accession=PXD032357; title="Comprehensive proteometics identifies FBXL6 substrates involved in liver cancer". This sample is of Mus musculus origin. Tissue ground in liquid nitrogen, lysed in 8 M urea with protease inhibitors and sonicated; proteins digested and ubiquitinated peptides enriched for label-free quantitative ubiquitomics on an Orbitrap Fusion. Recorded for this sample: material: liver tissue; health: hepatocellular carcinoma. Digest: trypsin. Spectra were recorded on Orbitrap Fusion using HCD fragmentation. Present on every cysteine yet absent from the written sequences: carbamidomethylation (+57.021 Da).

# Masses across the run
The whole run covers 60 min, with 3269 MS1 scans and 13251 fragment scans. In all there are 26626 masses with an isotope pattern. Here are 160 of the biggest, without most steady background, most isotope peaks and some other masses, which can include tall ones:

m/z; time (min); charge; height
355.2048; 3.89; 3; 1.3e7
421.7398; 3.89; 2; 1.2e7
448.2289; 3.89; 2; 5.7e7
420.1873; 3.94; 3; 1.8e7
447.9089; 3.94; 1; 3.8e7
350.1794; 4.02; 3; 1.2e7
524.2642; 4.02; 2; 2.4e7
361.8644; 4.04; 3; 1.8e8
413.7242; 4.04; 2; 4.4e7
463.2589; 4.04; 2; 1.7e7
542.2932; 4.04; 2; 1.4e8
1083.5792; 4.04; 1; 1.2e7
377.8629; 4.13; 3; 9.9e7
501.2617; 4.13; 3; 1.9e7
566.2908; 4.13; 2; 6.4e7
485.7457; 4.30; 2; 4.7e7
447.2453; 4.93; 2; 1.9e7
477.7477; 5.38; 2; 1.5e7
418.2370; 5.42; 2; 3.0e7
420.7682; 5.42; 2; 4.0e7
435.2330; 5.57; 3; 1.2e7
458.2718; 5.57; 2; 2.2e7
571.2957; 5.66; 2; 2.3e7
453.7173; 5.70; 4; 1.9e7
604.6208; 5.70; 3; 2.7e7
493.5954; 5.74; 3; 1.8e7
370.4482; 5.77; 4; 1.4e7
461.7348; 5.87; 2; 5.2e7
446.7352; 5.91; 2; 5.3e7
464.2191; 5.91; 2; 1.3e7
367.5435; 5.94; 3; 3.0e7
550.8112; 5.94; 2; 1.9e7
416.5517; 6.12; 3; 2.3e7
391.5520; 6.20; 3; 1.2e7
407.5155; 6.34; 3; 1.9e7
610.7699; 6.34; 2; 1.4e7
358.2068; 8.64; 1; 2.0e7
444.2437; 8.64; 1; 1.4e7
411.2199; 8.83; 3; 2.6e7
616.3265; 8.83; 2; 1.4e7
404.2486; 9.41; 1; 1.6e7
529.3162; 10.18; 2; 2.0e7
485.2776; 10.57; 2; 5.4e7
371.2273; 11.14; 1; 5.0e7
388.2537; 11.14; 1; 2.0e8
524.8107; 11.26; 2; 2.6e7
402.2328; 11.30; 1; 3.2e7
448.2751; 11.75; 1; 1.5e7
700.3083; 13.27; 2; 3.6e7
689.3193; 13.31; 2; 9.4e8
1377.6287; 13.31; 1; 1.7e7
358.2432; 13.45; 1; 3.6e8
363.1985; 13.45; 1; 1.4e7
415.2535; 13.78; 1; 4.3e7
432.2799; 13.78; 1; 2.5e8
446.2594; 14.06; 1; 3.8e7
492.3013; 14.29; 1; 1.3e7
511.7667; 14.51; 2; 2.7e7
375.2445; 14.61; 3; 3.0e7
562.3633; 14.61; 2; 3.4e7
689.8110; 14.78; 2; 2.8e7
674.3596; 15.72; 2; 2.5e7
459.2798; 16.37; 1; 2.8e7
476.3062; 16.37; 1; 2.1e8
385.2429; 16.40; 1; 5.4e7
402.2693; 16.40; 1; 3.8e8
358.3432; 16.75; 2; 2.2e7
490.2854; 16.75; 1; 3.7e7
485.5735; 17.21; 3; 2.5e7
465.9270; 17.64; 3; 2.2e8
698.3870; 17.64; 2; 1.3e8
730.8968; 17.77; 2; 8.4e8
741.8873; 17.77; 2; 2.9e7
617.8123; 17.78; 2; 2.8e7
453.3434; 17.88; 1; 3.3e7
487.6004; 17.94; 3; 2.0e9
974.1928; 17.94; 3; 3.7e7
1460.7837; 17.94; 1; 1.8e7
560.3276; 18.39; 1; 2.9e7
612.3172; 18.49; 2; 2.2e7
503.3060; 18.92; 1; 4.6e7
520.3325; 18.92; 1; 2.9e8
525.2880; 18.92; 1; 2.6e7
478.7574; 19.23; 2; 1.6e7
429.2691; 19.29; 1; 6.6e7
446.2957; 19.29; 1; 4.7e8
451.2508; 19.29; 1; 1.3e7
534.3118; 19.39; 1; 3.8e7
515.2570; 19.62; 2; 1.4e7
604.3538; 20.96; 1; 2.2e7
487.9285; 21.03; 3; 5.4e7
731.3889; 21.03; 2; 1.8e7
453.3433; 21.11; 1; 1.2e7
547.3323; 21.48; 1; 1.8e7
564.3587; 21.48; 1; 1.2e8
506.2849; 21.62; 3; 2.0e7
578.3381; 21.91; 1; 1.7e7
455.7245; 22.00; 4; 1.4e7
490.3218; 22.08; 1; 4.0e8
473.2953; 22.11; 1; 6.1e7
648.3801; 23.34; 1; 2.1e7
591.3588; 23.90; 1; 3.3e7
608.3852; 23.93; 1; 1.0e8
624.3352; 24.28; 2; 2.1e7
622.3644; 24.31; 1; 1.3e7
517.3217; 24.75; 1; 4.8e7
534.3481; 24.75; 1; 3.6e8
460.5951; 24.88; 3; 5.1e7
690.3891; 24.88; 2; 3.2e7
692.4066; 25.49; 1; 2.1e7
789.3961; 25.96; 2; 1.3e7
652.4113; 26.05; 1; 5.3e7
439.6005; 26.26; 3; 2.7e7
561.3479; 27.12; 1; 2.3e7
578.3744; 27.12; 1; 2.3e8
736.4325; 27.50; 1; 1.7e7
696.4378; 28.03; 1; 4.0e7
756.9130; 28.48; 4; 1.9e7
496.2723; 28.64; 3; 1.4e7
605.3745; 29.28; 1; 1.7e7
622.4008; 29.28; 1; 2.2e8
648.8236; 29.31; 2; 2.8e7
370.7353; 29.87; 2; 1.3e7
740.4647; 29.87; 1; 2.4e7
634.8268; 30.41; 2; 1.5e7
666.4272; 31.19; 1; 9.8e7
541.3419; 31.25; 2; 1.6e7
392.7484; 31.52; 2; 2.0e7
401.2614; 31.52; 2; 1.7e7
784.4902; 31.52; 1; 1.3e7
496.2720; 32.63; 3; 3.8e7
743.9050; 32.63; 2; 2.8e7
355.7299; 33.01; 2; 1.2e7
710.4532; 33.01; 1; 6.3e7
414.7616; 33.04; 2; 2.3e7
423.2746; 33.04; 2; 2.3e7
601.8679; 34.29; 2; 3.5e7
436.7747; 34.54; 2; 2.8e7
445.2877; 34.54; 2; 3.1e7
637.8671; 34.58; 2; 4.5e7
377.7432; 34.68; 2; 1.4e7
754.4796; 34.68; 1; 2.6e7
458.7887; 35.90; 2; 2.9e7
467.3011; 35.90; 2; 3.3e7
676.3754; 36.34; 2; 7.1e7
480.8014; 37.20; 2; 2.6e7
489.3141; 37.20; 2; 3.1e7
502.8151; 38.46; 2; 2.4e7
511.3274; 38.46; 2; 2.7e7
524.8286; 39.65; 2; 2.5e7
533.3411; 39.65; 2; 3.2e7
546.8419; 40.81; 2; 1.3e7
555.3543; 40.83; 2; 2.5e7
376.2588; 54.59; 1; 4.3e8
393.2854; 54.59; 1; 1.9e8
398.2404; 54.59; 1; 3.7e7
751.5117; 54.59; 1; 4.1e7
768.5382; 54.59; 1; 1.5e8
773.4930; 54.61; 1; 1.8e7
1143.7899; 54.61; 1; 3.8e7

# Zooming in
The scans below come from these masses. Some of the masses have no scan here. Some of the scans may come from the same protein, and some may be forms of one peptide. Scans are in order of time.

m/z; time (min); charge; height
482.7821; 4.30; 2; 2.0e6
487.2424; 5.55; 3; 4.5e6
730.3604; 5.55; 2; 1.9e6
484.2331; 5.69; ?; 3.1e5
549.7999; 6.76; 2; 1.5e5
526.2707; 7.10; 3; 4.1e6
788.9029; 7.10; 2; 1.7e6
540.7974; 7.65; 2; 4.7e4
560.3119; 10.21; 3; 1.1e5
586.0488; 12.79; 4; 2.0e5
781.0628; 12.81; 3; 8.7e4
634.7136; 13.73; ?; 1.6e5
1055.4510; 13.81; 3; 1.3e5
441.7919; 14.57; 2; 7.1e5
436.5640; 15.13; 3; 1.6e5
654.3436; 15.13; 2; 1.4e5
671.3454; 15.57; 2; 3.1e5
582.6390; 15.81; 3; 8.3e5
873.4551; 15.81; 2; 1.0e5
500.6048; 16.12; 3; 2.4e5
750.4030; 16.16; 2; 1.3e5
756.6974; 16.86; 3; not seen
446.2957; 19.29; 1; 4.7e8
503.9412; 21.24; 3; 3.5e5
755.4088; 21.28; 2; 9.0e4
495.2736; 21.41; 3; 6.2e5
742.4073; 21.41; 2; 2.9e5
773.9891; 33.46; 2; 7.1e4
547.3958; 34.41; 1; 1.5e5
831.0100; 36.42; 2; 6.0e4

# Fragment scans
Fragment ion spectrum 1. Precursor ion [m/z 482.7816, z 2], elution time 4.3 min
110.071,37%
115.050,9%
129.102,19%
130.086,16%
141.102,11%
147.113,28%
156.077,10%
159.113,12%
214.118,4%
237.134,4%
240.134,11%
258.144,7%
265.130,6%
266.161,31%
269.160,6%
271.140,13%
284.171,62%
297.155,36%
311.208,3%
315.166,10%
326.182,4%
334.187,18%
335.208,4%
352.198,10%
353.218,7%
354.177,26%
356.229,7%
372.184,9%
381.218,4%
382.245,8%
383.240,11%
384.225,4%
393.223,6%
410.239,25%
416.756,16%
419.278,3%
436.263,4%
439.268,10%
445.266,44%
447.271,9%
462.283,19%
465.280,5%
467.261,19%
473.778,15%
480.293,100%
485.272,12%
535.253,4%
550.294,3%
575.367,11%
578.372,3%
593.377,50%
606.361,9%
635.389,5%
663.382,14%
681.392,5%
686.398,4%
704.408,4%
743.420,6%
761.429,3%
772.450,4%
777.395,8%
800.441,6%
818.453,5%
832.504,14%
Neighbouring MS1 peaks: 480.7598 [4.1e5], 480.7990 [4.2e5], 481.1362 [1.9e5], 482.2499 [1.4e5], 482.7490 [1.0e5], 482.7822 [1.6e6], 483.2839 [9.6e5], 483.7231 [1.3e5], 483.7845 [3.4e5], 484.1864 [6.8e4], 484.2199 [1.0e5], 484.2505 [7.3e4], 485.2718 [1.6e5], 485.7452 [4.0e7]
Peak assignments: 147.11 [y1+ +K], 284.17 [y2+ +H], 383.24 [y3+ +V], 480.29 [y4+ +P], 593.38 [y5+ +L], 372.18 [b2+ +EK[+114.0429]], 485.27 [b3+ +L], 681.39 [b5+ +PV], 818.45 [b6+ +H], 129.10 [y1-H2O+], 130.09 [y1-NH3+], 266.16 [y2-H2O+], 462.28 [y4-H2O+], 354.18 [b2-H2O+], 467.26 [b3-H2O+], 663.38 [b5-H2O+], 800.44 [b6-H2O+], 473.78 [p-H2O++], 237.13 [internal-VH], 334.19 [internal-PVH], 356.23 [internal-K[+114.0429]L], 447.27 [internal-LPVH], 110.07 [Imm-H]
Match: EK[+114.0429]LPVHK [almost certain]

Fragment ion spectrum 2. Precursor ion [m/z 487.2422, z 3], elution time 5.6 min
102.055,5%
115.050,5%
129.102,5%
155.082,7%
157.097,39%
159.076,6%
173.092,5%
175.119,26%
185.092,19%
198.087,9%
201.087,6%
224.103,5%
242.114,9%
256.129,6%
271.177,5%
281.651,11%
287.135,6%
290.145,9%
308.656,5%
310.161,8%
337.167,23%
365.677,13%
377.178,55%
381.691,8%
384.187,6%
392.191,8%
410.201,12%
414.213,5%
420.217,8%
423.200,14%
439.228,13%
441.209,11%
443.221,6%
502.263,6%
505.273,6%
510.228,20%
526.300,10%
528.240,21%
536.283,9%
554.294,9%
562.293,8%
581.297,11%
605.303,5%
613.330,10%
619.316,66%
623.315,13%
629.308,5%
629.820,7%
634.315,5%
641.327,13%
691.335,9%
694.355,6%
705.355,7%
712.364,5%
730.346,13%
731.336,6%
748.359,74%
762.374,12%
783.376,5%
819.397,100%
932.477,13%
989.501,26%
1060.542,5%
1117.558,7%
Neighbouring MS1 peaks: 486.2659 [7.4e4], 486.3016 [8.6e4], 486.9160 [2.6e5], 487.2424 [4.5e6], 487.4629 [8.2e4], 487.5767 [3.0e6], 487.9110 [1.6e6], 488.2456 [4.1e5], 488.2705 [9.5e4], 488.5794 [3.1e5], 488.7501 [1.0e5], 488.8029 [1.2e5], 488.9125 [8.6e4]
Peak assignments: 175.12 [y1+ +R], 290.15 [y2+ +D], 377.18 [y3+ +S], 619.32 [y4+ +K[+114.0429]], 310.16 [y4++], 748.36 [y5+ +E], 819.40 [y6+ +A], 410.20 [y6++], 932.48 [y7+ +L], 989.50 [y8+ +G], 1060.54 [y9+ +A], 1117.56 [y10+ +G], 185.09 [b2+ +SP], 242.11 [b3+ +G], 528.24 [b7+], 641.33 [b8+ +L], 712.36 [b9+ +A], 730.35 [y5-H2O+], 731.34 [y5-NH3+], 365.68 [y5-H2O++], 629.31 [y12-H2O++], 224.10 [b3-H2O+], 510.23 [b7-H2O+], 623.32 [b8-H2O+], 694.36 [b9-H2O+], 157.10 [a2+], 613.33 [a8+], 155.08 [internal-PG], 159.08 [internal-GT], 173.09 [internal-AE-CO], 201.09 [internal-AE], 256.13 [internal-PGT], 287.14 [internal-GTGA], 384.19 [internal-PGTGA], 441.21 [internal-PGTGAG], 102.06 [Imm-E]
Match: SPGTGAGLAEK[+114.0429]SDR [almost certain]

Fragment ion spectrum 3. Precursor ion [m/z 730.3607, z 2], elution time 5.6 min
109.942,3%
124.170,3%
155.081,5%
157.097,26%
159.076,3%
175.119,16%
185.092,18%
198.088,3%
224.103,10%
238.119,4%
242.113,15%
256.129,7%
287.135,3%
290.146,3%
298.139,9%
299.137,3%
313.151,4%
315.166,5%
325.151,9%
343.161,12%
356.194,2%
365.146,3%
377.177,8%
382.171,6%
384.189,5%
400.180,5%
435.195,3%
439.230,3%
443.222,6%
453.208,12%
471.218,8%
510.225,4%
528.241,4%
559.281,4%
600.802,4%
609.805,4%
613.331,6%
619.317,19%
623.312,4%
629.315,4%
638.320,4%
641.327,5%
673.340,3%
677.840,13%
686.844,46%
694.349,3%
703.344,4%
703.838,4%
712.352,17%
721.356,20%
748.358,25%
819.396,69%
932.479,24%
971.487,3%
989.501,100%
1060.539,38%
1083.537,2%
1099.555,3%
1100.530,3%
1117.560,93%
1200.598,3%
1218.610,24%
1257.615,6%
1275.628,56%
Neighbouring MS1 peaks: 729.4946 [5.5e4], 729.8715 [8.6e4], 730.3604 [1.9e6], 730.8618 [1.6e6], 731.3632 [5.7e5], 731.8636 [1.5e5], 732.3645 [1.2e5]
The same neutral mass as scan 2, in a different charge state and at about the same time. Shared peaks include scan 2's y3+, y4+, y5+, y6+, y7+, y8+, y9+ and y10+.
Peak assignments: 175.12 [y1+ +R], 290.15 [y2+ +D], 377.18 [y3+ +S], 619.32 [y4+ +K[+114.0429]], 748.36 [y5+ +E], 819.40 [y6+ +A], 932.48 [y7+ +L], 989.50 [y8+ +G], 1060.54 [y9+ +A], 1117.56 [y10+ +G], 559.28 [y10++], 1218.61 [y11+ +T], 609.81 [y11++], 1275.63 [y12+ +G], 638.32 [y12++], 686.84 [y13++ +P], 185.09 [b2+ +SP], 242.11 [b3+ +G], 343.16 [b4+ +T], 400.18 [b5+ +G], 471.22 [b6+ +A], 528.24 [b7+ +G], 641.33 [b8+ +L], 1083.54 [b11+ +AEK[+114.0429]], 971.49 [y8-H2O+], 1099.56 [y10-H2O+], 1100.53 [y10-NH3+], 1200.60 [y11-H2O+], 600.80 [y11-H2O++], 1257.62 [y12-H2O+], 629.32 [y12-H2O++], 677.84 [y13-H2O++], 224.10 [b3-H2O+], 325.15 [b4-H2O+], 382.17 [b5-H2O+], 453.21 [b6-H2O+], 623.31 [b8-H2O+], 694.35 [b9-H2O+], 157.10 [a2+], 315.17 [a4+], 443.22 [a6+], 613.33 [a8+], 721.36 [p-H2O++], 155.08 [internal-PG], 159.08 [internal-GT], 238.12 [internal-PGT-H2O], 256.13 [internal-PGT], 287.14 [internal-GTGA], 313.15 [internal-PGTG], 384.19 [internal-PGTGA]
Match: SPGTGAGLAEK[+114.0429]SDR [almost certain]

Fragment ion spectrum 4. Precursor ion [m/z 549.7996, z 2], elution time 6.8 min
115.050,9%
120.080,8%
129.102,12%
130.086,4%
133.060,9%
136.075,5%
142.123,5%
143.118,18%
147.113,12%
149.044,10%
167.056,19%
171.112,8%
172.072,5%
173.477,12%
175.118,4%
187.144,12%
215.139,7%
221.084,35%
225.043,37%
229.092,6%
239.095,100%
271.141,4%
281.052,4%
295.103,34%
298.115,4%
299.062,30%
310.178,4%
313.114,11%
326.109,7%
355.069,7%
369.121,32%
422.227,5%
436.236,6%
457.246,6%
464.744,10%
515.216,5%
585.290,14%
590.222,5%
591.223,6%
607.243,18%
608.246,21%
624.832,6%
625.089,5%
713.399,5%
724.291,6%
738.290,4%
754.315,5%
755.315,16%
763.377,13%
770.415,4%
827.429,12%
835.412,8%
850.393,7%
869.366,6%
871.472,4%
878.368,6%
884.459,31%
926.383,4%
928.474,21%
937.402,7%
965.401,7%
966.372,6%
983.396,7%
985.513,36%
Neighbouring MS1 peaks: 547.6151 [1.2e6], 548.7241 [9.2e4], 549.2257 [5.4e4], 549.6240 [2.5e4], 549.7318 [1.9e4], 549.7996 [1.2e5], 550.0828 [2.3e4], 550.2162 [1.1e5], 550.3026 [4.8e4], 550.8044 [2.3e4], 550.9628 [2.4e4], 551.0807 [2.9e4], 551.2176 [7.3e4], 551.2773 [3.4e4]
Peak assignments: 147.11 [y1+ +K], 310.18 [y2+ +Y], 457.25 [y3+ +F], 827.43 [y5+ +K[+114.0429]Q], 884.46 [y6+ +G], 985.51 [y7+ +T], 215.14 [b2+ +IT], 129.10 [y1-H2O+], 130.09 [y1-NH3+], 187.14 [a2+], 120.08 [Imm-F], 136.08 [Imm-Y]
Match: ITGK[+114.0429]QFYK [almost certain]

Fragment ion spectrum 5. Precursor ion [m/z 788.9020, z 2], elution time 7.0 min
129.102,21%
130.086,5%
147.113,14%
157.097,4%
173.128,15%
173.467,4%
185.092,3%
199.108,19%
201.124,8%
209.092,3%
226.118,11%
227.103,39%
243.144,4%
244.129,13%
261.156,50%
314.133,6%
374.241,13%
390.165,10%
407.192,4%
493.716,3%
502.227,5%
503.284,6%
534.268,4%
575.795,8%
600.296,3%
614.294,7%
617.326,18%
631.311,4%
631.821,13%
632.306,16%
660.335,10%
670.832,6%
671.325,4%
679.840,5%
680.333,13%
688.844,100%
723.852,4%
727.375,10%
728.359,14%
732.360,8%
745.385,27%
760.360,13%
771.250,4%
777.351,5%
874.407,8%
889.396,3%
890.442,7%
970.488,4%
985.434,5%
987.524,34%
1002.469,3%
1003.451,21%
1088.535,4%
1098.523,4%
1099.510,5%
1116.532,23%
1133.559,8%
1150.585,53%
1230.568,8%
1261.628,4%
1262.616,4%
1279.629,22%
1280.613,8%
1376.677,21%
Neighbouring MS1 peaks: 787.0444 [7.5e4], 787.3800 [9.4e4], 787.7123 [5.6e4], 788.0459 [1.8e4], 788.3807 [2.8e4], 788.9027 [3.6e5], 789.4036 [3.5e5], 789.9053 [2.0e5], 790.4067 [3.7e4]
Peak assignments: 147.11 [y1+ +K], 261.16 [y2+ +N], 374.24 [y3+ +I], 503.28 [y4+ +E], 617.33 [y5+ +N], 745.39 [y6+ +Q], 987.52 [y7+ +K[+114.0429]], 1150.59 [y8+ +Y], 575.80 [y8++], 1279.63 [y9+ +E], 1376.68 [y10+ +P], 688.84 [y10++], 732.36 [y11++ +S], 201.12 [b2+ +LS], 129.10 [y1-H2O+], 130.09 [y1-NH3+], 243.14 [y2-H2O+], 244.13 [y2-NH3+], 600.30 [y5-NH3+], 727.38 [y6-H2O+], 728.36 [y6-NH3+], 970.49 [y7-NH3+], 1133.56 [y8-NH3+], 1261.63 [y9-H2O+], 631.31 [y9-H2O++], 679.84 [y10-H2O++], 680.33 [y10-NH3++], 723.85 [y11-NH3++], 173.13 [a2+], 157.10 [internal-SP-CO], 185.09 [internal-SP], 199.11 [internal-PE-CO], 209.09 [internal-PE-H2O], 227.10 [internal-PE], 314.13 [internal-SPE], 390.17 [internal-PEY], 534.27 [internal-YK[+114.0429]Q], 614.29 [internal-K[+114.0429]QNE], 632.31 [internal-PEYK[+114.0429]], 760.36 [internal-PEYK[+114.0429]Q], 874.41 [internal-PEYK[+114.0429]QN]
Match: LSPEYK[+114.0429]QNEINK [almost certain]

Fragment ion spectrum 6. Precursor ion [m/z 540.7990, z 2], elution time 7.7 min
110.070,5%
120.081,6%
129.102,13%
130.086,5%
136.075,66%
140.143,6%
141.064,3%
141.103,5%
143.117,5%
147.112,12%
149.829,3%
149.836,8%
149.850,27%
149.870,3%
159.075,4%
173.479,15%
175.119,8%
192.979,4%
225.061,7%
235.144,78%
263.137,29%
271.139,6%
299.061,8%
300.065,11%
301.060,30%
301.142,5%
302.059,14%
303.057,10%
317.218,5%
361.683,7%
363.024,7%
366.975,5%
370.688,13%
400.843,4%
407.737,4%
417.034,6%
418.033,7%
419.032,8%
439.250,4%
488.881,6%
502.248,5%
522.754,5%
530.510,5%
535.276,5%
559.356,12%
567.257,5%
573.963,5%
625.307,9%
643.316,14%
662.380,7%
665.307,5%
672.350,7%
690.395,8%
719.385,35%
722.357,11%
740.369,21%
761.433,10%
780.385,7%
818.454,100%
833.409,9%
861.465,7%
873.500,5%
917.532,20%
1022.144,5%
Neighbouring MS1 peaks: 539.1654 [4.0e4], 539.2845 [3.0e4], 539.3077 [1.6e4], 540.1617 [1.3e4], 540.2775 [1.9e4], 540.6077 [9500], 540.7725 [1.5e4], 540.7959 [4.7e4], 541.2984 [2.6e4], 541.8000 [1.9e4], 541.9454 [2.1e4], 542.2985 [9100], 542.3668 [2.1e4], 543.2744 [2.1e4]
Peak assignments: 147.11 [y1+ +K], 317.22 [y3+ +GL], 559.36 [y4+ +K[+114.0429]], 719.39 [y5+ +C], 818.45 [y6+ +V], 263.14 [b2+ +YV], 129.10 [y1-H2O+], 130.09 [y1-NH3+], 235.14 [a2+], 136.08 [Imm-Y]
Match: YVVCK[+114.0429]GLK [almost certain]

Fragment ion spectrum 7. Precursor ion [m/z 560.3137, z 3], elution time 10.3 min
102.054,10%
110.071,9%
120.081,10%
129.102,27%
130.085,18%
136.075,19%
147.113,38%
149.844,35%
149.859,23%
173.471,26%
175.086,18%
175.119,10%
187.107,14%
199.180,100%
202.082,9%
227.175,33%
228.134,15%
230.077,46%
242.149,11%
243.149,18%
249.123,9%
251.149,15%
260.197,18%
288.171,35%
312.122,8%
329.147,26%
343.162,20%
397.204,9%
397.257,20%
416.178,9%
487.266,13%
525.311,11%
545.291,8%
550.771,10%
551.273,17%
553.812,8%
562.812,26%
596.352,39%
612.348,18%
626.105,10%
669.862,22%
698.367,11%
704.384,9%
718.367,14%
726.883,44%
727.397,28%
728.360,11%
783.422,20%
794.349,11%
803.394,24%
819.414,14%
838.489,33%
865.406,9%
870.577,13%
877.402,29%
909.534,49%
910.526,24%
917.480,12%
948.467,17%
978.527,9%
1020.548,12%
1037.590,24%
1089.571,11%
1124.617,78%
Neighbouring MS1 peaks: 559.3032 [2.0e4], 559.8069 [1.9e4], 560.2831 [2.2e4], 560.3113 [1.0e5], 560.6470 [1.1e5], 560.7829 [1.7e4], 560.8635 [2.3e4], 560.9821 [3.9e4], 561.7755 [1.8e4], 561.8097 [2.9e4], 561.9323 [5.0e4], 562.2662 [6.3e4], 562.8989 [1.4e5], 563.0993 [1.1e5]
Peak assignments: 147.11 [y1+ +K], 260.20 [y2+ +L], 397.26 [y3+ +H], 525.31 [y4+ +Q], 596.35 [y5+ +A], 838.49 [y6+ +K[+114.0429]], 909.53 [y7+ +A], 1037.59 [y8+ +Q], 1124.62 [y9+ +S], 562.81 [y9++], 612.35 [y10++ +V], 669.86 [y11++ +D], 726.88 [y12++ +N], 783.42 [y13++ +L], 227.18 [b2+ +IL], 129.10 [y1-H2O+], 130.09 [y1-NH3+], 1020.55 [y8-NH3+], 553.81 [y9-H2O++], 718.37 [y12-NH3++], 199.18 [a2+], 187.11 [internal-VS], 202.08 [internal-ND-CO], 228.13 [internal-LN], 230.08 [internal-ND], 251.15 [internal-HL], 329.15 [internal-NDV], 343.16 [internal-LND], 416.18 [internal-NDVS], 110.07 [Imm-H]
Match: ILNDVSQAK[+114.0429]AQHLK [almost certain]

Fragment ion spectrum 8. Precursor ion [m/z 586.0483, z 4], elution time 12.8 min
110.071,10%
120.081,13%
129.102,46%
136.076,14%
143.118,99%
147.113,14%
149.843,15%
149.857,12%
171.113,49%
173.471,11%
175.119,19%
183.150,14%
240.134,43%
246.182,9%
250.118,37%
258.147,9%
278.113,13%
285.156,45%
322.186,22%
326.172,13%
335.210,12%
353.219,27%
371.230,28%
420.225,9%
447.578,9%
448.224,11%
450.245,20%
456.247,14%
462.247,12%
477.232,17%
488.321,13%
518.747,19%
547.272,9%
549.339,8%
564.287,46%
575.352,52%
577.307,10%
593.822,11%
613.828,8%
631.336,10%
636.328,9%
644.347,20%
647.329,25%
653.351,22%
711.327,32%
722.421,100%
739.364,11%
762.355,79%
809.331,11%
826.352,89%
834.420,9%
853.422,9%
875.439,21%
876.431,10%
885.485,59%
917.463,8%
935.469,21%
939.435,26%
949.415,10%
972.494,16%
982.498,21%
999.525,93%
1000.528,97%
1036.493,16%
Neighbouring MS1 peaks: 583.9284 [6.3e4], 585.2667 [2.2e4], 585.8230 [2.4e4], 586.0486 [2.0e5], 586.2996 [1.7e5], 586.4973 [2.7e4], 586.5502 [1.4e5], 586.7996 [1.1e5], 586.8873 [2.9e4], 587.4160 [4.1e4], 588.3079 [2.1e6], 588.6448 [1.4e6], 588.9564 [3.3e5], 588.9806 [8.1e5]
Peak assignments: 175.12 [y1+ +R], 322.19 [y2+ +F], 450.25 [y3+ +Q], 564.29 [y4+ +N], 711.33 [y5+ +M[+15.9949]], 826.35 [y6+ +D], 939.44 [y7+ +L], 1036.49 [y8+ +P], 518.75 [y8++], 258.15 [b2+ +EK], 371.23 [b3+ +L], 653.35 [b11++], 547.27 [y4-NH3+], 647.33 [y5-CH4SO+], 762.36 [y6-CH4SO+], 809.33 [y6-NH3+], 875.44 [y7-CH4SO+], 972.49 [y8-CH4SO+], 240.13 [b2-H2O+], 353.22 [b3-H2O+], 549.34 [b5-H2O+], 593.82 [b10-H2O++], 644.35 [b11-H2O++], 326.17 [internal-PLD], 110.07 [Imm-H], 120.08 [Imm-F]
Match: EKLPVHK[+114.0429]SGNTPLDM[+15.9949]NQFR [almost certain]

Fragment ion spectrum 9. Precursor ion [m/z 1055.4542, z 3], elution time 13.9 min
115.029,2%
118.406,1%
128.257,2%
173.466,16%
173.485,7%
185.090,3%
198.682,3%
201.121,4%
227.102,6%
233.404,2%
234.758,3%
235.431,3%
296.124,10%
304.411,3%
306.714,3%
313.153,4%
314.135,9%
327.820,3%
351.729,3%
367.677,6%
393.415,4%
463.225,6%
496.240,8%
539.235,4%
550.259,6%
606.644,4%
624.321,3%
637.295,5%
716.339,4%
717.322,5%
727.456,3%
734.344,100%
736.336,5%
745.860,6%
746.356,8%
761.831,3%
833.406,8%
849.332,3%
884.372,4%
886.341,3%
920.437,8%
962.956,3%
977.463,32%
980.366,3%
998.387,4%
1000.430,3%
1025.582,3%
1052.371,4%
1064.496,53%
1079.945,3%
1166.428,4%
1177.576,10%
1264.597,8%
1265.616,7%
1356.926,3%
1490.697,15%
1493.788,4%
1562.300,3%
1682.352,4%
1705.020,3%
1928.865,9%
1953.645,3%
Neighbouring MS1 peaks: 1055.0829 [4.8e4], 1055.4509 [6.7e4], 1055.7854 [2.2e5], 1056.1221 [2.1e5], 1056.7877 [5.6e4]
Peak assignments: -
Match: no confident match

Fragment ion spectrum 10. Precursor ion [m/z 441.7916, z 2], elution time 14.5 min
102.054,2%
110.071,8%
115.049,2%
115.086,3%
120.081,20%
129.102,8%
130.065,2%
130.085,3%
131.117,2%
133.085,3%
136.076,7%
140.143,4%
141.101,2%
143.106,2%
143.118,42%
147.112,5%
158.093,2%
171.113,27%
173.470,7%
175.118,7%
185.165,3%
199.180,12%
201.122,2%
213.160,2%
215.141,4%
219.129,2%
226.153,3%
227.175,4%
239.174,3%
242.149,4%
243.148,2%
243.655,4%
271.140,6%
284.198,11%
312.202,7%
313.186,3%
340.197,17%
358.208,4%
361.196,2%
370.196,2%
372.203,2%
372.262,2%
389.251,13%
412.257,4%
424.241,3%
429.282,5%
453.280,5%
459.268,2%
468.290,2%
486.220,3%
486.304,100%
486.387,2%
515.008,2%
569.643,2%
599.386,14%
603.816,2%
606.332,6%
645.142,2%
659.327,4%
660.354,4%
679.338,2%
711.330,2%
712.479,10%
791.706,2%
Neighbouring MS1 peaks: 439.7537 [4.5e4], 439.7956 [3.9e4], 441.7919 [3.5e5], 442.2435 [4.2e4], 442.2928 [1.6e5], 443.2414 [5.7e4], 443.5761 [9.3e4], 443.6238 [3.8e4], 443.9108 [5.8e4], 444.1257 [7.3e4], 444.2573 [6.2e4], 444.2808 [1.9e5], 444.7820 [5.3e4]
Peak assignments: 147.11 [y1+ +K], 389.25 [y2+ +K[+114.0429]], 486.30 [y3+ +P], 599.39 [y4+ +L], 712.48 [y5+ +L], 171.11 [b2+ +AV], 284.20 [b3+ +L], 129.10 [y1-H2O+], 130.09 [y1-NH3+], 468.29 [y3-H2O+], 143.12 [a2+], 185.17 [internal-VL-CO], 199.18 [internal-LL-CO], 213.16 [internal-VL], 227.18 [internal-LL], 312.20 [internal-PK[+114.0429]-CO], 340.20 [internal-PK[+114.0429]], 453.28 [internal-LPK[+114.0429]]
Match: AVLLPK[+114.0429]K [almost certain]

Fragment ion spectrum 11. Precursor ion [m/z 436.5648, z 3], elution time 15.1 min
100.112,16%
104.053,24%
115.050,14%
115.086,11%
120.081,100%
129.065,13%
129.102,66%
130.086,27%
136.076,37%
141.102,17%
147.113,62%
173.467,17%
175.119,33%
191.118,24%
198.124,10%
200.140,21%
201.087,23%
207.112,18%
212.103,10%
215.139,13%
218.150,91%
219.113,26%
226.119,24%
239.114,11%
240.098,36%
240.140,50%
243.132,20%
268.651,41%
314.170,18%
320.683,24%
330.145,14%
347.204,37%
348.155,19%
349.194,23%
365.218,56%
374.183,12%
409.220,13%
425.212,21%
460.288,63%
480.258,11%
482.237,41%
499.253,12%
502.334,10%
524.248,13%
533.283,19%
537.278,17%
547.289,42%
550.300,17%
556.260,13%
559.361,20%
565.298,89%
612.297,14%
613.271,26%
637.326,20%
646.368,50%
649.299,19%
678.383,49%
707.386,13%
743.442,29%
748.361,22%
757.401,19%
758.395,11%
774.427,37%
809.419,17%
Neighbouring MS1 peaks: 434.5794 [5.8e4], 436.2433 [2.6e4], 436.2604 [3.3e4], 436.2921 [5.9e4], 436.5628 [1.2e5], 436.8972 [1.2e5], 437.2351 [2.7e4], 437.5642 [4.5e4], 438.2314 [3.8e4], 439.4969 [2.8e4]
Peak assignments: 147.11 [y1+ +K], 218.15 [y2+ +A], 365.22 [y3+ +F], 565.30 [y5+ +EA], 678.38 [y6+ +L], 809.42 [y7+ +M], 129.10 [y1-H2O+], 130.09 [y1-NH3+], 200.14 [y2-H2O+], 547.29 [y5-H2O+], 239.11 [b2-H2O+], 240.10 [b2-NH3+], 482.24 [b3-NH3+], 612.30 [b4-H2O+], 613.27 [b4-NH3+], 314.17 [internal-LEA], 330.15 [internal-EAF-H2O], 348.16 [internal-EAF], 104.05 [Imm-M], 120.08 [Imm-F]
Match: QQK[+114.0429]MLEAFAK [almost certain]

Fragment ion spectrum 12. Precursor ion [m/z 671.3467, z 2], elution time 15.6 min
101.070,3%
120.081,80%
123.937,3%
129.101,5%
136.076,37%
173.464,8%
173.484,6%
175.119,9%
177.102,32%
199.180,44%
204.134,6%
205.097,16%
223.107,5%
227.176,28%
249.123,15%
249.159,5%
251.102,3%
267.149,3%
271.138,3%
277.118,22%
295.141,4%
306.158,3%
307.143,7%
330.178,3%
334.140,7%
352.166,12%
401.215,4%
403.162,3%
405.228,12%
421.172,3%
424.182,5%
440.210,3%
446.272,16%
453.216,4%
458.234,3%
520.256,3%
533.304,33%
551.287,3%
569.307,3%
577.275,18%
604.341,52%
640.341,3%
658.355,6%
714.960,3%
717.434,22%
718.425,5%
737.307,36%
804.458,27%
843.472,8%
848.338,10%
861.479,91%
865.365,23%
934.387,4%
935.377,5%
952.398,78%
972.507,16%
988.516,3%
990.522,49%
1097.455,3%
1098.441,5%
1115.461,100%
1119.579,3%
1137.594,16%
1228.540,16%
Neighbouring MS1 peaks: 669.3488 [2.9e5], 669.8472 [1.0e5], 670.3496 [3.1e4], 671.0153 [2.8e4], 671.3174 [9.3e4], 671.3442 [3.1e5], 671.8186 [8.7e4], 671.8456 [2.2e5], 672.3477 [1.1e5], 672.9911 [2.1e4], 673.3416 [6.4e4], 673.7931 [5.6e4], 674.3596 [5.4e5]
Peak assignments: 204.13 [y2+ +GK], 446.27 [y3+ +K[+114.0429]], 533.30 [y4+ +S], 604.34 [y5+ +A], 804.46 [y7+ +SI], 861.48 [y8+ +G], 990.52 [y9+ +E], 1137.59 [y10+ +F], 205.10 [b2+ +GF], 352.17 [b3+ +F], 129.10 [y1-H2O+], 843.47 [y8-H2O+], 972.51 [y9-H2O+], 1119.58 [y10-H2O+], 177.10 [a2+], 249.12 [internal-FE-CO], 277.12 [internal-FE], 330.18 [internal-SK[+114.0429]], 334.14 [internal-FEG], 401.22 [internal-ASK[+114.0429]], 421.17 [internal-FEGS], 458.23 [internal-ASK[+114.0429]G], 120.08 [Imm-F]
Match: GFFEGSIASK[+114.0429]GK [almost certain]
Probably co-isolated: ILYSQCGDVMR [z=2] - 175.12 [y1+], 227.18 [b2+], 306.16 [y2+], 405.23 [y3+], 520.26 [y4+], 577.28 [y5+], 737.31 [y6+], 865.37 [y7+], 952.40 [y8+], 1115.46 [y9+], 1228.54 [y10+]

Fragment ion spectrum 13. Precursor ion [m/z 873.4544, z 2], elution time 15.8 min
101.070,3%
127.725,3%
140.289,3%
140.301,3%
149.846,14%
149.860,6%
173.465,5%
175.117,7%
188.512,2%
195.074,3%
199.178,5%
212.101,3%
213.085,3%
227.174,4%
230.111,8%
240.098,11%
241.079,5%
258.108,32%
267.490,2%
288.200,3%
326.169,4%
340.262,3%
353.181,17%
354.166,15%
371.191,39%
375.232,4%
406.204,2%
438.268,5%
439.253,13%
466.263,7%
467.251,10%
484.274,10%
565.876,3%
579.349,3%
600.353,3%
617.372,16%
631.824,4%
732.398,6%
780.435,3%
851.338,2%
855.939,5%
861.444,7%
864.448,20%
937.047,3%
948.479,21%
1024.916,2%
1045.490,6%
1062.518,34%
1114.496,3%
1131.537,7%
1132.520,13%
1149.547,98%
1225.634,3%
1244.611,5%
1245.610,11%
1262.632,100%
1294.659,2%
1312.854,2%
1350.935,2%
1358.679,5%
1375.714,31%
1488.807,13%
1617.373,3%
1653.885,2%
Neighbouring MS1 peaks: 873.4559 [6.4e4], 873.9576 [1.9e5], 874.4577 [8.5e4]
Peak assignments: 175.12 [y1+ +R], 288.20 [y2+ +I], 375.23 [y3+ +S], 617.37 [y4+ +K[+114.0429]], 732.40 [y5+ +D], 861.44 [y6+ +E], 948.48 [y7+ +S], 1062.52 [y8+ +N], 1149.55 [y9+ +S], 1262.63 [y10+ +L], 631.82 [y10++], 1375.71 [y11+ +I], 1488.81 [y12+ +L], 258.11 [b2+ +QE], 371.19 [b3+ +L], 484.27 [b4+ +I], 600.35 [y4-NH3+], 1045.49 [y8-NH3+], 1131.54 [y9-H2O+], 1132.52 [y9-NH3+], 1244.61 [y10-H2O+], 1245.61 [y10-NH3+], 1358.68 [y11-NH3+], 240.10 [b2-H2O+], 241.08 [b2-NH3+], 353.18 [b3-H2O+], 354.17 [b3-NH3+], 466.26 [b4-H2O+], 467.25 [b4-NH3+], 579.35 [b5-H2O+], 780.44 [b7-H2O+], 101.07 [a1+], 230.11 [a2+], 864.45 [p-H2O++], 199.18 [internal-LI-CO], 227.17 [internal-LI]
Match: QELILSNSEDK[+114.0429]SIR [almost certain]

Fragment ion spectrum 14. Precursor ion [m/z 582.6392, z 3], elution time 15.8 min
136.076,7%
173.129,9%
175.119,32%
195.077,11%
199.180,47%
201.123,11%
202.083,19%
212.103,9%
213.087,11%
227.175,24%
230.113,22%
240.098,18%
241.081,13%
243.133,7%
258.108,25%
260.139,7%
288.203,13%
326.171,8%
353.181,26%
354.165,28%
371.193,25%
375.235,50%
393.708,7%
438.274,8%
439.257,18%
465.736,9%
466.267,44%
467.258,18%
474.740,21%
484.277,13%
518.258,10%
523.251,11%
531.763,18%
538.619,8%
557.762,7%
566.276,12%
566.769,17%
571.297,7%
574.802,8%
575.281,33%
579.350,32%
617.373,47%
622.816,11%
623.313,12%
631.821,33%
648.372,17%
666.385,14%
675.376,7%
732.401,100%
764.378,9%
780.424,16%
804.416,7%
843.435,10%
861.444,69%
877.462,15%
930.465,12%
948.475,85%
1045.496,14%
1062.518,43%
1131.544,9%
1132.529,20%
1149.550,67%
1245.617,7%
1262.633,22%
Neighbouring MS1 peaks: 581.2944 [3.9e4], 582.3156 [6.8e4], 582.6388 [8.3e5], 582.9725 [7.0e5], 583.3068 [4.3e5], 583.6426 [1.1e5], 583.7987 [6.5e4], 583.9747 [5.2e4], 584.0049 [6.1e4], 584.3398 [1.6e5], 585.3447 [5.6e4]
Same neutral mass as scan 13, at another charge and at about the same time. The peaks in common include scan 13's y4+, y5+, y6+, y7+, y8+, y9+, y10+ and y10++.
Peak assignments: 175.12 [y1+ +R], 288.20 [y2+ +I], 375.24 [y3+ +S], 617.37 [y4+ +K[+114.0429]], 732.40 [y5+ +D], 861.44 [y6+ +E], 948.48 [y7+ +S], 474.74 [y7++], 1062.52 [y8+ +N], 531.76 [y8++], 1149.55 [y9+ +S], 575.28 [y9++], 1262.63 [y10+ +L], 631.82 [y10++], 258.11 [b2+ +QE], 371.19 [b3+ +L], 484.28 [b4+ +I], 843.44 [y6-H2O+], 930.47 [y7-H2O+], 465.74 [y7-H2O++], 1045.50 [y8-NH3+], 523.25 [y8-NH3++], 1131.54 [y9-H2O+], 1132.53 [y9-NH3+], 566.28 [y9-H2O++], 566.77 [y9-NH3++], 1245.62 [y10-NH3+], 622.82 [y10-H2O++], 623.31 [y10-NH3++], 240.10 [b2-H2O+], 241.08 [b2-NH3+], 353.18 [b3-H2O+], 354.17 [b3-NH3+], 466.27 [b4-H2O+], 579.35 [b5-H2O+], 666.39 [b6-H2O+], 780.42 [b7-H2O+], 230.11 [a2+], 173.13 [internal-LS-CO], 199.18 [internal-LI-CO], 201.12 [internal-LS], 202.08 [internal-SN], 227.18 [internal-LI], 243.13 [internal-EL]
Match: QELILSNSEDK[+114.0429]SIR [almost certain]

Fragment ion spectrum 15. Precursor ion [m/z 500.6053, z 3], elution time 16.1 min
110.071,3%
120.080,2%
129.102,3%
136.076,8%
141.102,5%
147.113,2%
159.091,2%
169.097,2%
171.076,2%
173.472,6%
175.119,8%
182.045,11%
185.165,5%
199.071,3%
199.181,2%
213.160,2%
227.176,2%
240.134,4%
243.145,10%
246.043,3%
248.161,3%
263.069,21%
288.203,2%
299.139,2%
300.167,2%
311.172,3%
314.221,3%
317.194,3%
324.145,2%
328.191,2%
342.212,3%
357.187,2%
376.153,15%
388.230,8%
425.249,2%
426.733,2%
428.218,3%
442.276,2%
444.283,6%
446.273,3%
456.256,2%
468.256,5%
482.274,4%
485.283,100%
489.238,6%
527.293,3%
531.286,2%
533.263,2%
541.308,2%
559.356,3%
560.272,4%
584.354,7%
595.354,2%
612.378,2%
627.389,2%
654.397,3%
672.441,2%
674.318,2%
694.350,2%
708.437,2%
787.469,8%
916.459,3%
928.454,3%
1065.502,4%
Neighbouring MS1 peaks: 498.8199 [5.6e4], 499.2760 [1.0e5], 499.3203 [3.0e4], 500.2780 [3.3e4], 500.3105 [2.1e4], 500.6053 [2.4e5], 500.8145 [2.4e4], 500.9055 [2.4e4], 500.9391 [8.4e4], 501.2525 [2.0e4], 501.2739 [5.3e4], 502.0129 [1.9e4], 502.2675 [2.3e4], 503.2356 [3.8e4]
Peak assignments: 175.12 [y1+ +R], 317.19 [y3+ +AA], 388.23 [y4+ +A], 485.28 [y5+ +P], 243.15 [y5++], 584.35 [y6+ +V], 263.07 [b2+ +DM[+15.9949]], 376.15 [b3+ +L], 489.24 [b4+ +L], 560.27 [b5+ +A], 674.32 [b6+ +N], 916.46 [b7+ +K[+114.0429]], 300.17 [y3-NH3+], 468.26 [y5-NH3+], 199.07 [b2-CH4SO+], 141.10 [internal-PA-CO], 169.10 [internal-PA], 199.18 [internal-LL-CO], 227.18 [internal-LL], 240.13 [internal-PAA], 311.17 [internal-PAAA], 314.22 [internal-K[+114.0429]V-CO], 342.21 [internal-K[+114.0429]V], 357.19 [internal-NK[+114.0429]], 456.26 [internal-NK[+114.0429]V], 527.29 [internal-ANK[+114.0429]V], 541.31 [internal-LANK[+114.0429]]
Match: DM[+15.9949]LLANK[+114.0429]VPAAAR [almost certain]

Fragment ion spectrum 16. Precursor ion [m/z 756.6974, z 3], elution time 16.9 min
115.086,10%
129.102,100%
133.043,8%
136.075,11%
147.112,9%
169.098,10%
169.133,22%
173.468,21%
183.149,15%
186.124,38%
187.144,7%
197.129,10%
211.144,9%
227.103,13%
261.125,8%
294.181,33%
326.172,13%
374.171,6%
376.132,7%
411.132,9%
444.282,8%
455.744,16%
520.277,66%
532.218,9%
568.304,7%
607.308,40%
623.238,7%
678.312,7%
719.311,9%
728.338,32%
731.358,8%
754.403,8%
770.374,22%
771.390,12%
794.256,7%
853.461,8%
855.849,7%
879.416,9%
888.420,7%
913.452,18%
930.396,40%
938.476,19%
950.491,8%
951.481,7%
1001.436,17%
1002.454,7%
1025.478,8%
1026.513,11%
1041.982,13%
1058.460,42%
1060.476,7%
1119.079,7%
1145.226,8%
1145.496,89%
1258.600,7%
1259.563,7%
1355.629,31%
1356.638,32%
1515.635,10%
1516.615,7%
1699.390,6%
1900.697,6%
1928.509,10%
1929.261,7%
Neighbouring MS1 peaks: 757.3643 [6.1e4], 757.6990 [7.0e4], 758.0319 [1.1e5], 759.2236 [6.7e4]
Peak assignments: 147.11 [y1+ +K], 294.18 [y2+ +F], 520.28 [y4+ +PE], 607.31 [y5+ +S], 770.37 [y6+ +Y], 930.40 [y7+ +C], 1001.44 [y8+ +A], 1058.46 [y9+ +G], 1145.50 [y10+ +S], 1258.60 [y11+ +L], 1355.63 [y12+ +P], 678.31 [y12++], 1515.64 [y13+ +C], 879.42 [y14++ +K[+114.0429]], 1041.98 [y17++ +PVE], 186.12 [b2+ +GK], 913.45 [b7+], 129.10 [y1-H2O+], 169.10 [b2-NH3+], 169.13 [internal-PV-CO], 183.15 [internal-PL-CO], 197.13 [internal-PV], 211.14 [internal-PL], 227.10 [internal-PE], 326.17 [internal-PVE], 374.17 [internal-PEF], 411.13 [internal-CYS], 532.22 [internal-EK[+114.0429]C], 728.34 [internal-PVEK[+114.0429]C], 133.04 [Imm-C(cam)], 136.08 [Imm-Y], 1356.64 [y12+ isotope]
Match: GKPVEK[+114.0429]CPLSGACYSPEFK [almost certain]

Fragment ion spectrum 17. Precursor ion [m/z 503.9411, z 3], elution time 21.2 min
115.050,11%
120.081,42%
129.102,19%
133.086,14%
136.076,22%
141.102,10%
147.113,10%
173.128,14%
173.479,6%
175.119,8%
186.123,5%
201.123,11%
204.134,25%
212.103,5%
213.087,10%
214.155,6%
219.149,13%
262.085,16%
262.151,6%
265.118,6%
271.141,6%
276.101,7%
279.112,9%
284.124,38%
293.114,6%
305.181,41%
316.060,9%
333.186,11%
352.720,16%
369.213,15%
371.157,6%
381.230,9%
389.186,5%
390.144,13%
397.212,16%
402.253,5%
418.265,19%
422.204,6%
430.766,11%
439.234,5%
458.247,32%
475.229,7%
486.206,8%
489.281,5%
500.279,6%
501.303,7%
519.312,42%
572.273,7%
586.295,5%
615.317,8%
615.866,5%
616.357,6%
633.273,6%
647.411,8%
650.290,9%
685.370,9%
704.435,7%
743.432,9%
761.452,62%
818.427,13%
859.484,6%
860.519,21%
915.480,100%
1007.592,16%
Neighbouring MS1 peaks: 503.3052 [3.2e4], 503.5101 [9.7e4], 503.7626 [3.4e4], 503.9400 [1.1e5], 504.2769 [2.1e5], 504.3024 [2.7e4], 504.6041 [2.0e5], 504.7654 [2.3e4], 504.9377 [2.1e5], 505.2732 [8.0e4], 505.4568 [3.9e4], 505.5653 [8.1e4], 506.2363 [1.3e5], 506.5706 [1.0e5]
Peak assignments: 147.11 [y1+ +K], 204.13 [y2+ +G], 305.18 [y3+ +T], 418.27 [y4+ +L], 519.31 [y5+ +T], 761.45 [y6+ +K[+114.0429]], 381.23 [y6++], 860.52 [y7+ +V], 430.77 [y7++], 1007.59 [y8+ +F], 115.05 [b2+ +GG], 262.09 [b3+ +M[+15.9949]], 390.14 [b4+ +Q], 650.29 [b6+ +IF], 129.10 [y1-H2O+], 186.12 [y2-H2O+], 201.12 [y4-NH3++], 501.30 [y5-H2O+], 743.43 [y6-H2O+], 615.87 [y10-H2O++], 616.36 [y10-NH3++], 486.21 [b5-NH3+], 586.30 [b6-CH4SO+], 633.27 [b6-NH3+], 685.37 [b7-CH4SO+], 276.10 [internal-M[+15.9949]Q], 389.19 [internal-M[+15.9949]QI], 489.28 [internal-FVK[+114.0429]], 120.08 [Imm-F]
Match: GGM[+15.9949]QIFVK[+114.0429]TLTGK [almost certain]

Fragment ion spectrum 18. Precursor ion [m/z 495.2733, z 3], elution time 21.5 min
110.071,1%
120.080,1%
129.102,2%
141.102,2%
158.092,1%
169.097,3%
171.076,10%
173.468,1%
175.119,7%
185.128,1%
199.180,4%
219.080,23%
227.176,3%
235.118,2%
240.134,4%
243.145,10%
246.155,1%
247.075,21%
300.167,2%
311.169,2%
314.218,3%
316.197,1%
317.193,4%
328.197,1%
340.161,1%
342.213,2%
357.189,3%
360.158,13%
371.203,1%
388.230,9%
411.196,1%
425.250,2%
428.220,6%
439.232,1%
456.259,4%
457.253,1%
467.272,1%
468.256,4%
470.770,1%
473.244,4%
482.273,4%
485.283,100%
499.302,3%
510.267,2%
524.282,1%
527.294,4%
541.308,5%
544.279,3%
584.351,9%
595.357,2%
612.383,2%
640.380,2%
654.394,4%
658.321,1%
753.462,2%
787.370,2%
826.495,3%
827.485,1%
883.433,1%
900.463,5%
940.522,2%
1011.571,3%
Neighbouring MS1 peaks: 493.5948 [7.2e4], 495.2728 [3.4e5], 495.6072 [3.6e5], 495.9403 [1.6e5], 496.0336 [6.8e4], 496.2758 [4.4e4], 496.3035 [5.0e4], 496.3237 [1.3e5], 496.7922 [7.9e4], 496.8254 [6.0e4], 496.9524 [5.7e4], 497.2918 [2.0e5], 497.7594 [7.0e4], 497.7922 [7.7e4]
Relative to scan 15, the neutral mass is about 16.00 Da lighter. Shared peaks include scan 15's y1+, y3+, y4+, y5+, y5++ and y6+. Moved by the same mass: scan 15's b2+ to 247.08, b3+ to 360.16, b4+ to 473.24, b5+ to 544.28, b6+ to 658.32.
Peak assignments: 175.12 [y1+ +R], 246.16 [y2+ +A], 317.19 [y3+ +A], 388.23 [y4+ +A], 485.28 [y5+ +P], 243.15 [y5++], 584.35 [y6+ +V], 826.50 [y7+ +K[+114.0429]], 470.77 [y8++ +N], 1011.57 [y9+ +A], 247.08 [b2+ +DM], 360.16 [b3+ +L], 473.24 [b4+ +L], 544.28 [b5+ +A], 658.32 [b6+ +N], 900.46 [b7+ +K[+114.0429]], 158.09 [y1-NH3+], 300.17 [y3-NH3+], 371.20 [y4-NH3+], 468.26 [y5-NH3+], 883.43 [b7-NH3+], 219.08 [a2+], 141.10 [internal-PA-CO], 169.10 [internal-PA], 185.13 [internal-LA], 199.18 [internal-LL-CO], 227.18 [internal-LL], 240.13 [internal-PAA], 311.17 [internal-PAAA], 314.22 [internal-K[+114.0429]V-CO], 342.21 [internal-K[+114.0429]V], 357.19 [internal-NK[+114.0429]], 456.26 [internal-NK[+114.0429]V], 527.29 [internal-ANK[+114.0429]V], 541.31 [internal-LANK[+114.0429]]
Match: DMLLANK[+114.0429]VPAAAR [almost certain]

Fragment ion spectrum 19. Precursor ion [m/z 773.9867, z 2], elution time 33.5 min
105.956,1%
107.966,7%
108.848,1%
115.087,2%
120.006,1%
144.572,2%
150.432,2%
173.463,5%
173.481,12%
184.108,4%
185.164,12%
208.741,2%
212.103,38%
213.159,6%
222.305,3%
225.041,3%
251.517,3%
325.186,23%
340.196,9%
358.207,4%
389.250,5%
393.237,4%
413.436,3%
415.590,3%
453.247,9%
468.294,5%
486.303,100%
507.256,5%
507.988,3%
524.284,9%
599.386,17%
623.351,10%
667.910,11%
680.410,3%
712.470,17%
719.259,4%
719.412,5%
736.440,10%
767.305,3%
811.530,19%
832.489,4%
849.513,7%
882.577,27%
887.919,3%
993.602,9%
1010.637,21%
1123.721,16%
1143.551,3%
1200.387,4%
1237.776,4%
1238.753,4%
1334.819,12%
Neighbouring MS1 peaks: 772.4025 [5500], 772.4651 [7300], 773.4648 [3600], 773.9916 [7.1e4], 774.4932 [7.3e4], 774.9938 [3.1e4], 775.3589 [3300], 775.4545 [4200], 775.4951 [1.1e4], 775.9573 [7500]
Against scan 10, this peptide measures about 664.39 Da heavier. The peaks in common include that scan's y2+, y3+, y4+ and y5+.
Peak assignments: 389.25 [y2+ +K[+114.0429]K], 486.30 [y3+ +P], 599.39 [y4+ +L], 712.47 [y5+ +L], 811.53 [y6+ +V], 882.58 [y7+ +A], 1010.64 [y8+ +Q], 1123.72 [y9+ +I], 1237.78 [y10+ +N], 1334.82 [y11+ +P], 667.91 [y11++], 213.16 [b2+ +VL], 736.44 [b7+], 468.29 [y3-H2O+], 993.60 [y8-NH3+], 719.41 [b7-NH3+], 185.16 [a2+], 184.11 [internal-PN-CO], 212.10 [internal-PN], 325.19 [internal-LPN], 340.20 [internal-PK[+114.0429]], 453.25 [internal-PNIQ], 524.28 [internal-PNIQA], 623.35 [internal-PNIQAV]
Match: VLPNIQAVLLPK[+114.0429]K [more likely than not]; VLPNIQAVLLPKK[+114.0429] [less likely]
Positional isomers that this scan does not fully resolve.

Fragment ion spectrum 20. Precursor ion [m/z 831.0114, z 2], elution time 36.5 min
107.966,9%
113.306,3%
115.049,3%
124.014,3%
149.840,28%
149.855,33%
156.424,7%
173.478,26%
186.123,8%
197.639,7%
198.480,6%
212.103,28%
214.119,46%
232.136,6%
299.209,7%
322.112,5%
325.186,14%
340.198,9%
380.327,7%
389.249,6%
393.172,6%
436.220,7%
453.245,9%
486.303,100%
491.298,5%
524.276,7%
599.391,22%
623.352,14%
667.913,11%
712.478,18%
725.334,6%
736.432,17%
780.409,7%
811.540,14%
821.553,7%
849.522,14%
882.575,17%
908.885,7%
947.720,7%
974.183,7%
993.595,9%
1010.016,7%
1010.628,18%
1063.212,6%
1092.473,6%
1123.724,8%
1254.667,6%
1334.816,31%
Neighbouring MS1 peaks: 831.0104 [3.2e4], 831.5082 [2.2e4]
Compared with scan 10, the neutral mass is about 778.44 Da heavier. Shared peaks include scan 10's y2+, y3+, y4+ and y5+.
Peak assignments: 389.25 [y2+ +K[+114.0429]K], 486.30 [y3+ +P], 599.39 [y4+ +L], 712.48 [y5+ +L], 811.54 [y6+ +V], 882.58 [y7+ +A], 1010.63 [y8+ +Q], 1123.72 [y9+ +I], 1334.82 [y11+ +PN], 667.91 [y11++], 115.05 [b2+ +GG], 214.12 [b3+ +V], 993.60 [y8-NH3+], 186.12 [a3+], 212.10 [internal-PN], 325.19 [internal-LPN], 340.20 [internal-PK[+114.0429]], 453.25 [internal-PNIQ], 623.35 [internal-PNIQAV]
Match: GGVLPNIQAVLLPK[+114.0429]K [highly likely]; GGVLPNIQAVLLPKK[+114.0429] [less likely]
Positional isomers that this scan does not fully resolve.

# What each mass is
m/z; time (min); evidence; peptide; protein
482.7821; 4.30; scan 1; EK[+114.0429]LPVHK; Crot (or a close relative)
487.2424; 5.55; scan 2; SPGTGAGLAEK[+114.0429]SDR; Gjb1
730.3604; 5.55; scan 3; SPGTGAGLAEK[+114.0429]SDR; Gjb1
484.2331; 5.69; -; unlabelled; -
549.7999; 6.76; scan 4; ITGK[+114.0429]QFYK; Slc43a2
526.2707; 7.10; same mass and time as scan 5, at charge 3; LSPEYK[+114.0429]QNEINK; Gjb1
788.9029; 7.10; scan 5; LSPEYK[+114.0429]QNEINK; Gjb1
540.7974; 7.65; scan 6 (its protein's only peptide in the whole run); YVVCK[+114.0429]GLK; Cmtr1 (rests on one peptide)
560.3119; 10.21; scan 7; ILNDVSQAK[+114.0429]AQHLK; Crot
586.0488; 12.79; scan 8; EKLPVHK[+114.0429]SGNTPLDM[+15.9949]NQFR; Crot
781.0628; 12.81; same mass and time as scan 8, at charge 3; EKLPVHK[+114.0429]SGNTPLDM[+15.9949]NQFR; Crot
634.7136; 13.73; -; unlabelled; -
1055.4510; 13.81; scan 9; unlabelled; -
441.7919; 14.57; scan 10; AVLLPK[+114.0429]K; Hist1h2af (or a close relative)
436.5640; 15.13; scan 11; QQK[+114.0429]MLEAFAK; Crot
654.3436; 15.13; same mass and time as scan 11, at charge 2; QQK[+114.0429]MLEAFAK; Crot
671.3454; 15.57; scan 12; GFFEGSIASK[+114.0429]GK; Copa
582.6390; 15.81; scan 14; QELILSNSEDK[+114.0429]SIR; Copa
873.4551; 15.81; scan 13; QELILSNSEDK[+114.0429]SIR; Copa
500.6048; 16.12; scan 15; DM[+15.9949]LLANK[+114.0429]VPAAAR; Rplp0
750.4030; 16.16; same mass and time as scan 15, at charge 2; DM[+15.9949]LLANK[+114.0429]VPAAAR; Rplp0
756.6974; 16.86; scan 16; GKPVEK[+114.0429]CPLSGACYSPEFK; Copa
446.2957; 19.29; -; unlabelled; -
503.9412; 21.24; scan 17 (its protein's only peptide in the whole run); GGM[+15.9949]QIFVK[+114.0429]TLTGK; Ubc (or a close relative) (rests on one peptide)
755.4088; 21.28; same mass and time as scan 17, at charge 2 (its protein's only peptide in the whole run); GGM[+15.9949]QIFVK[+114.0429]TLTGK; Ubc (or a close relative) (rests on one peptide)
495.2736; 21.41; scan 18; DMLLANK[+114.0429]VPAAAR; Rplp0
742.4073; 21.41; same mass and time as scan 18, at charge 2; DMLLANK[+114.0429]VPAAAR; Rplp0
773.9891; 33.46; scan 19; VLPNIQAVLLPK[+114.0429]K (site uncertain); Hist1h2af (or a close relative)
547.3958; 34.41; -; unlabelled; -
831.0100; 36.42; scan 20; GGVLPNIQAVLLPK[+114.0429]K (site uncertain); Hist1h2af (or a close relative)

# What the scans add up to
- Scans 1, 7, 8 and 11: 4 peptides of Peroxisomal carnitine O-octanoyltransferase (Crot, Q9DC50). These scans cover residues 142-160, 376-389 and 480-489 of its 612 residues. 1 of the peptides could also come from a close relative.
- Scans 2, 3 and 5: 2 peptides of Gap junction beta-1 protein (Gjb1, P28230). These scans cover residues 239-250 and 266-279 of its 283 residues.
- Scans 10, 19 and 20: 3 peptides of Histone H2A type 1-F (Hist1h2af, Q8CGP5). These scans cover residues 106-120 of its 130 residues. Each could also come from a close relative.
- Scans 12, 13, 14 and 16: 3 peptides of Coatomer subunit alpha (Copa, Q8CIE6). These scans cover residues 261-274, 816-827 and 1179-1197 of its 1224 residues.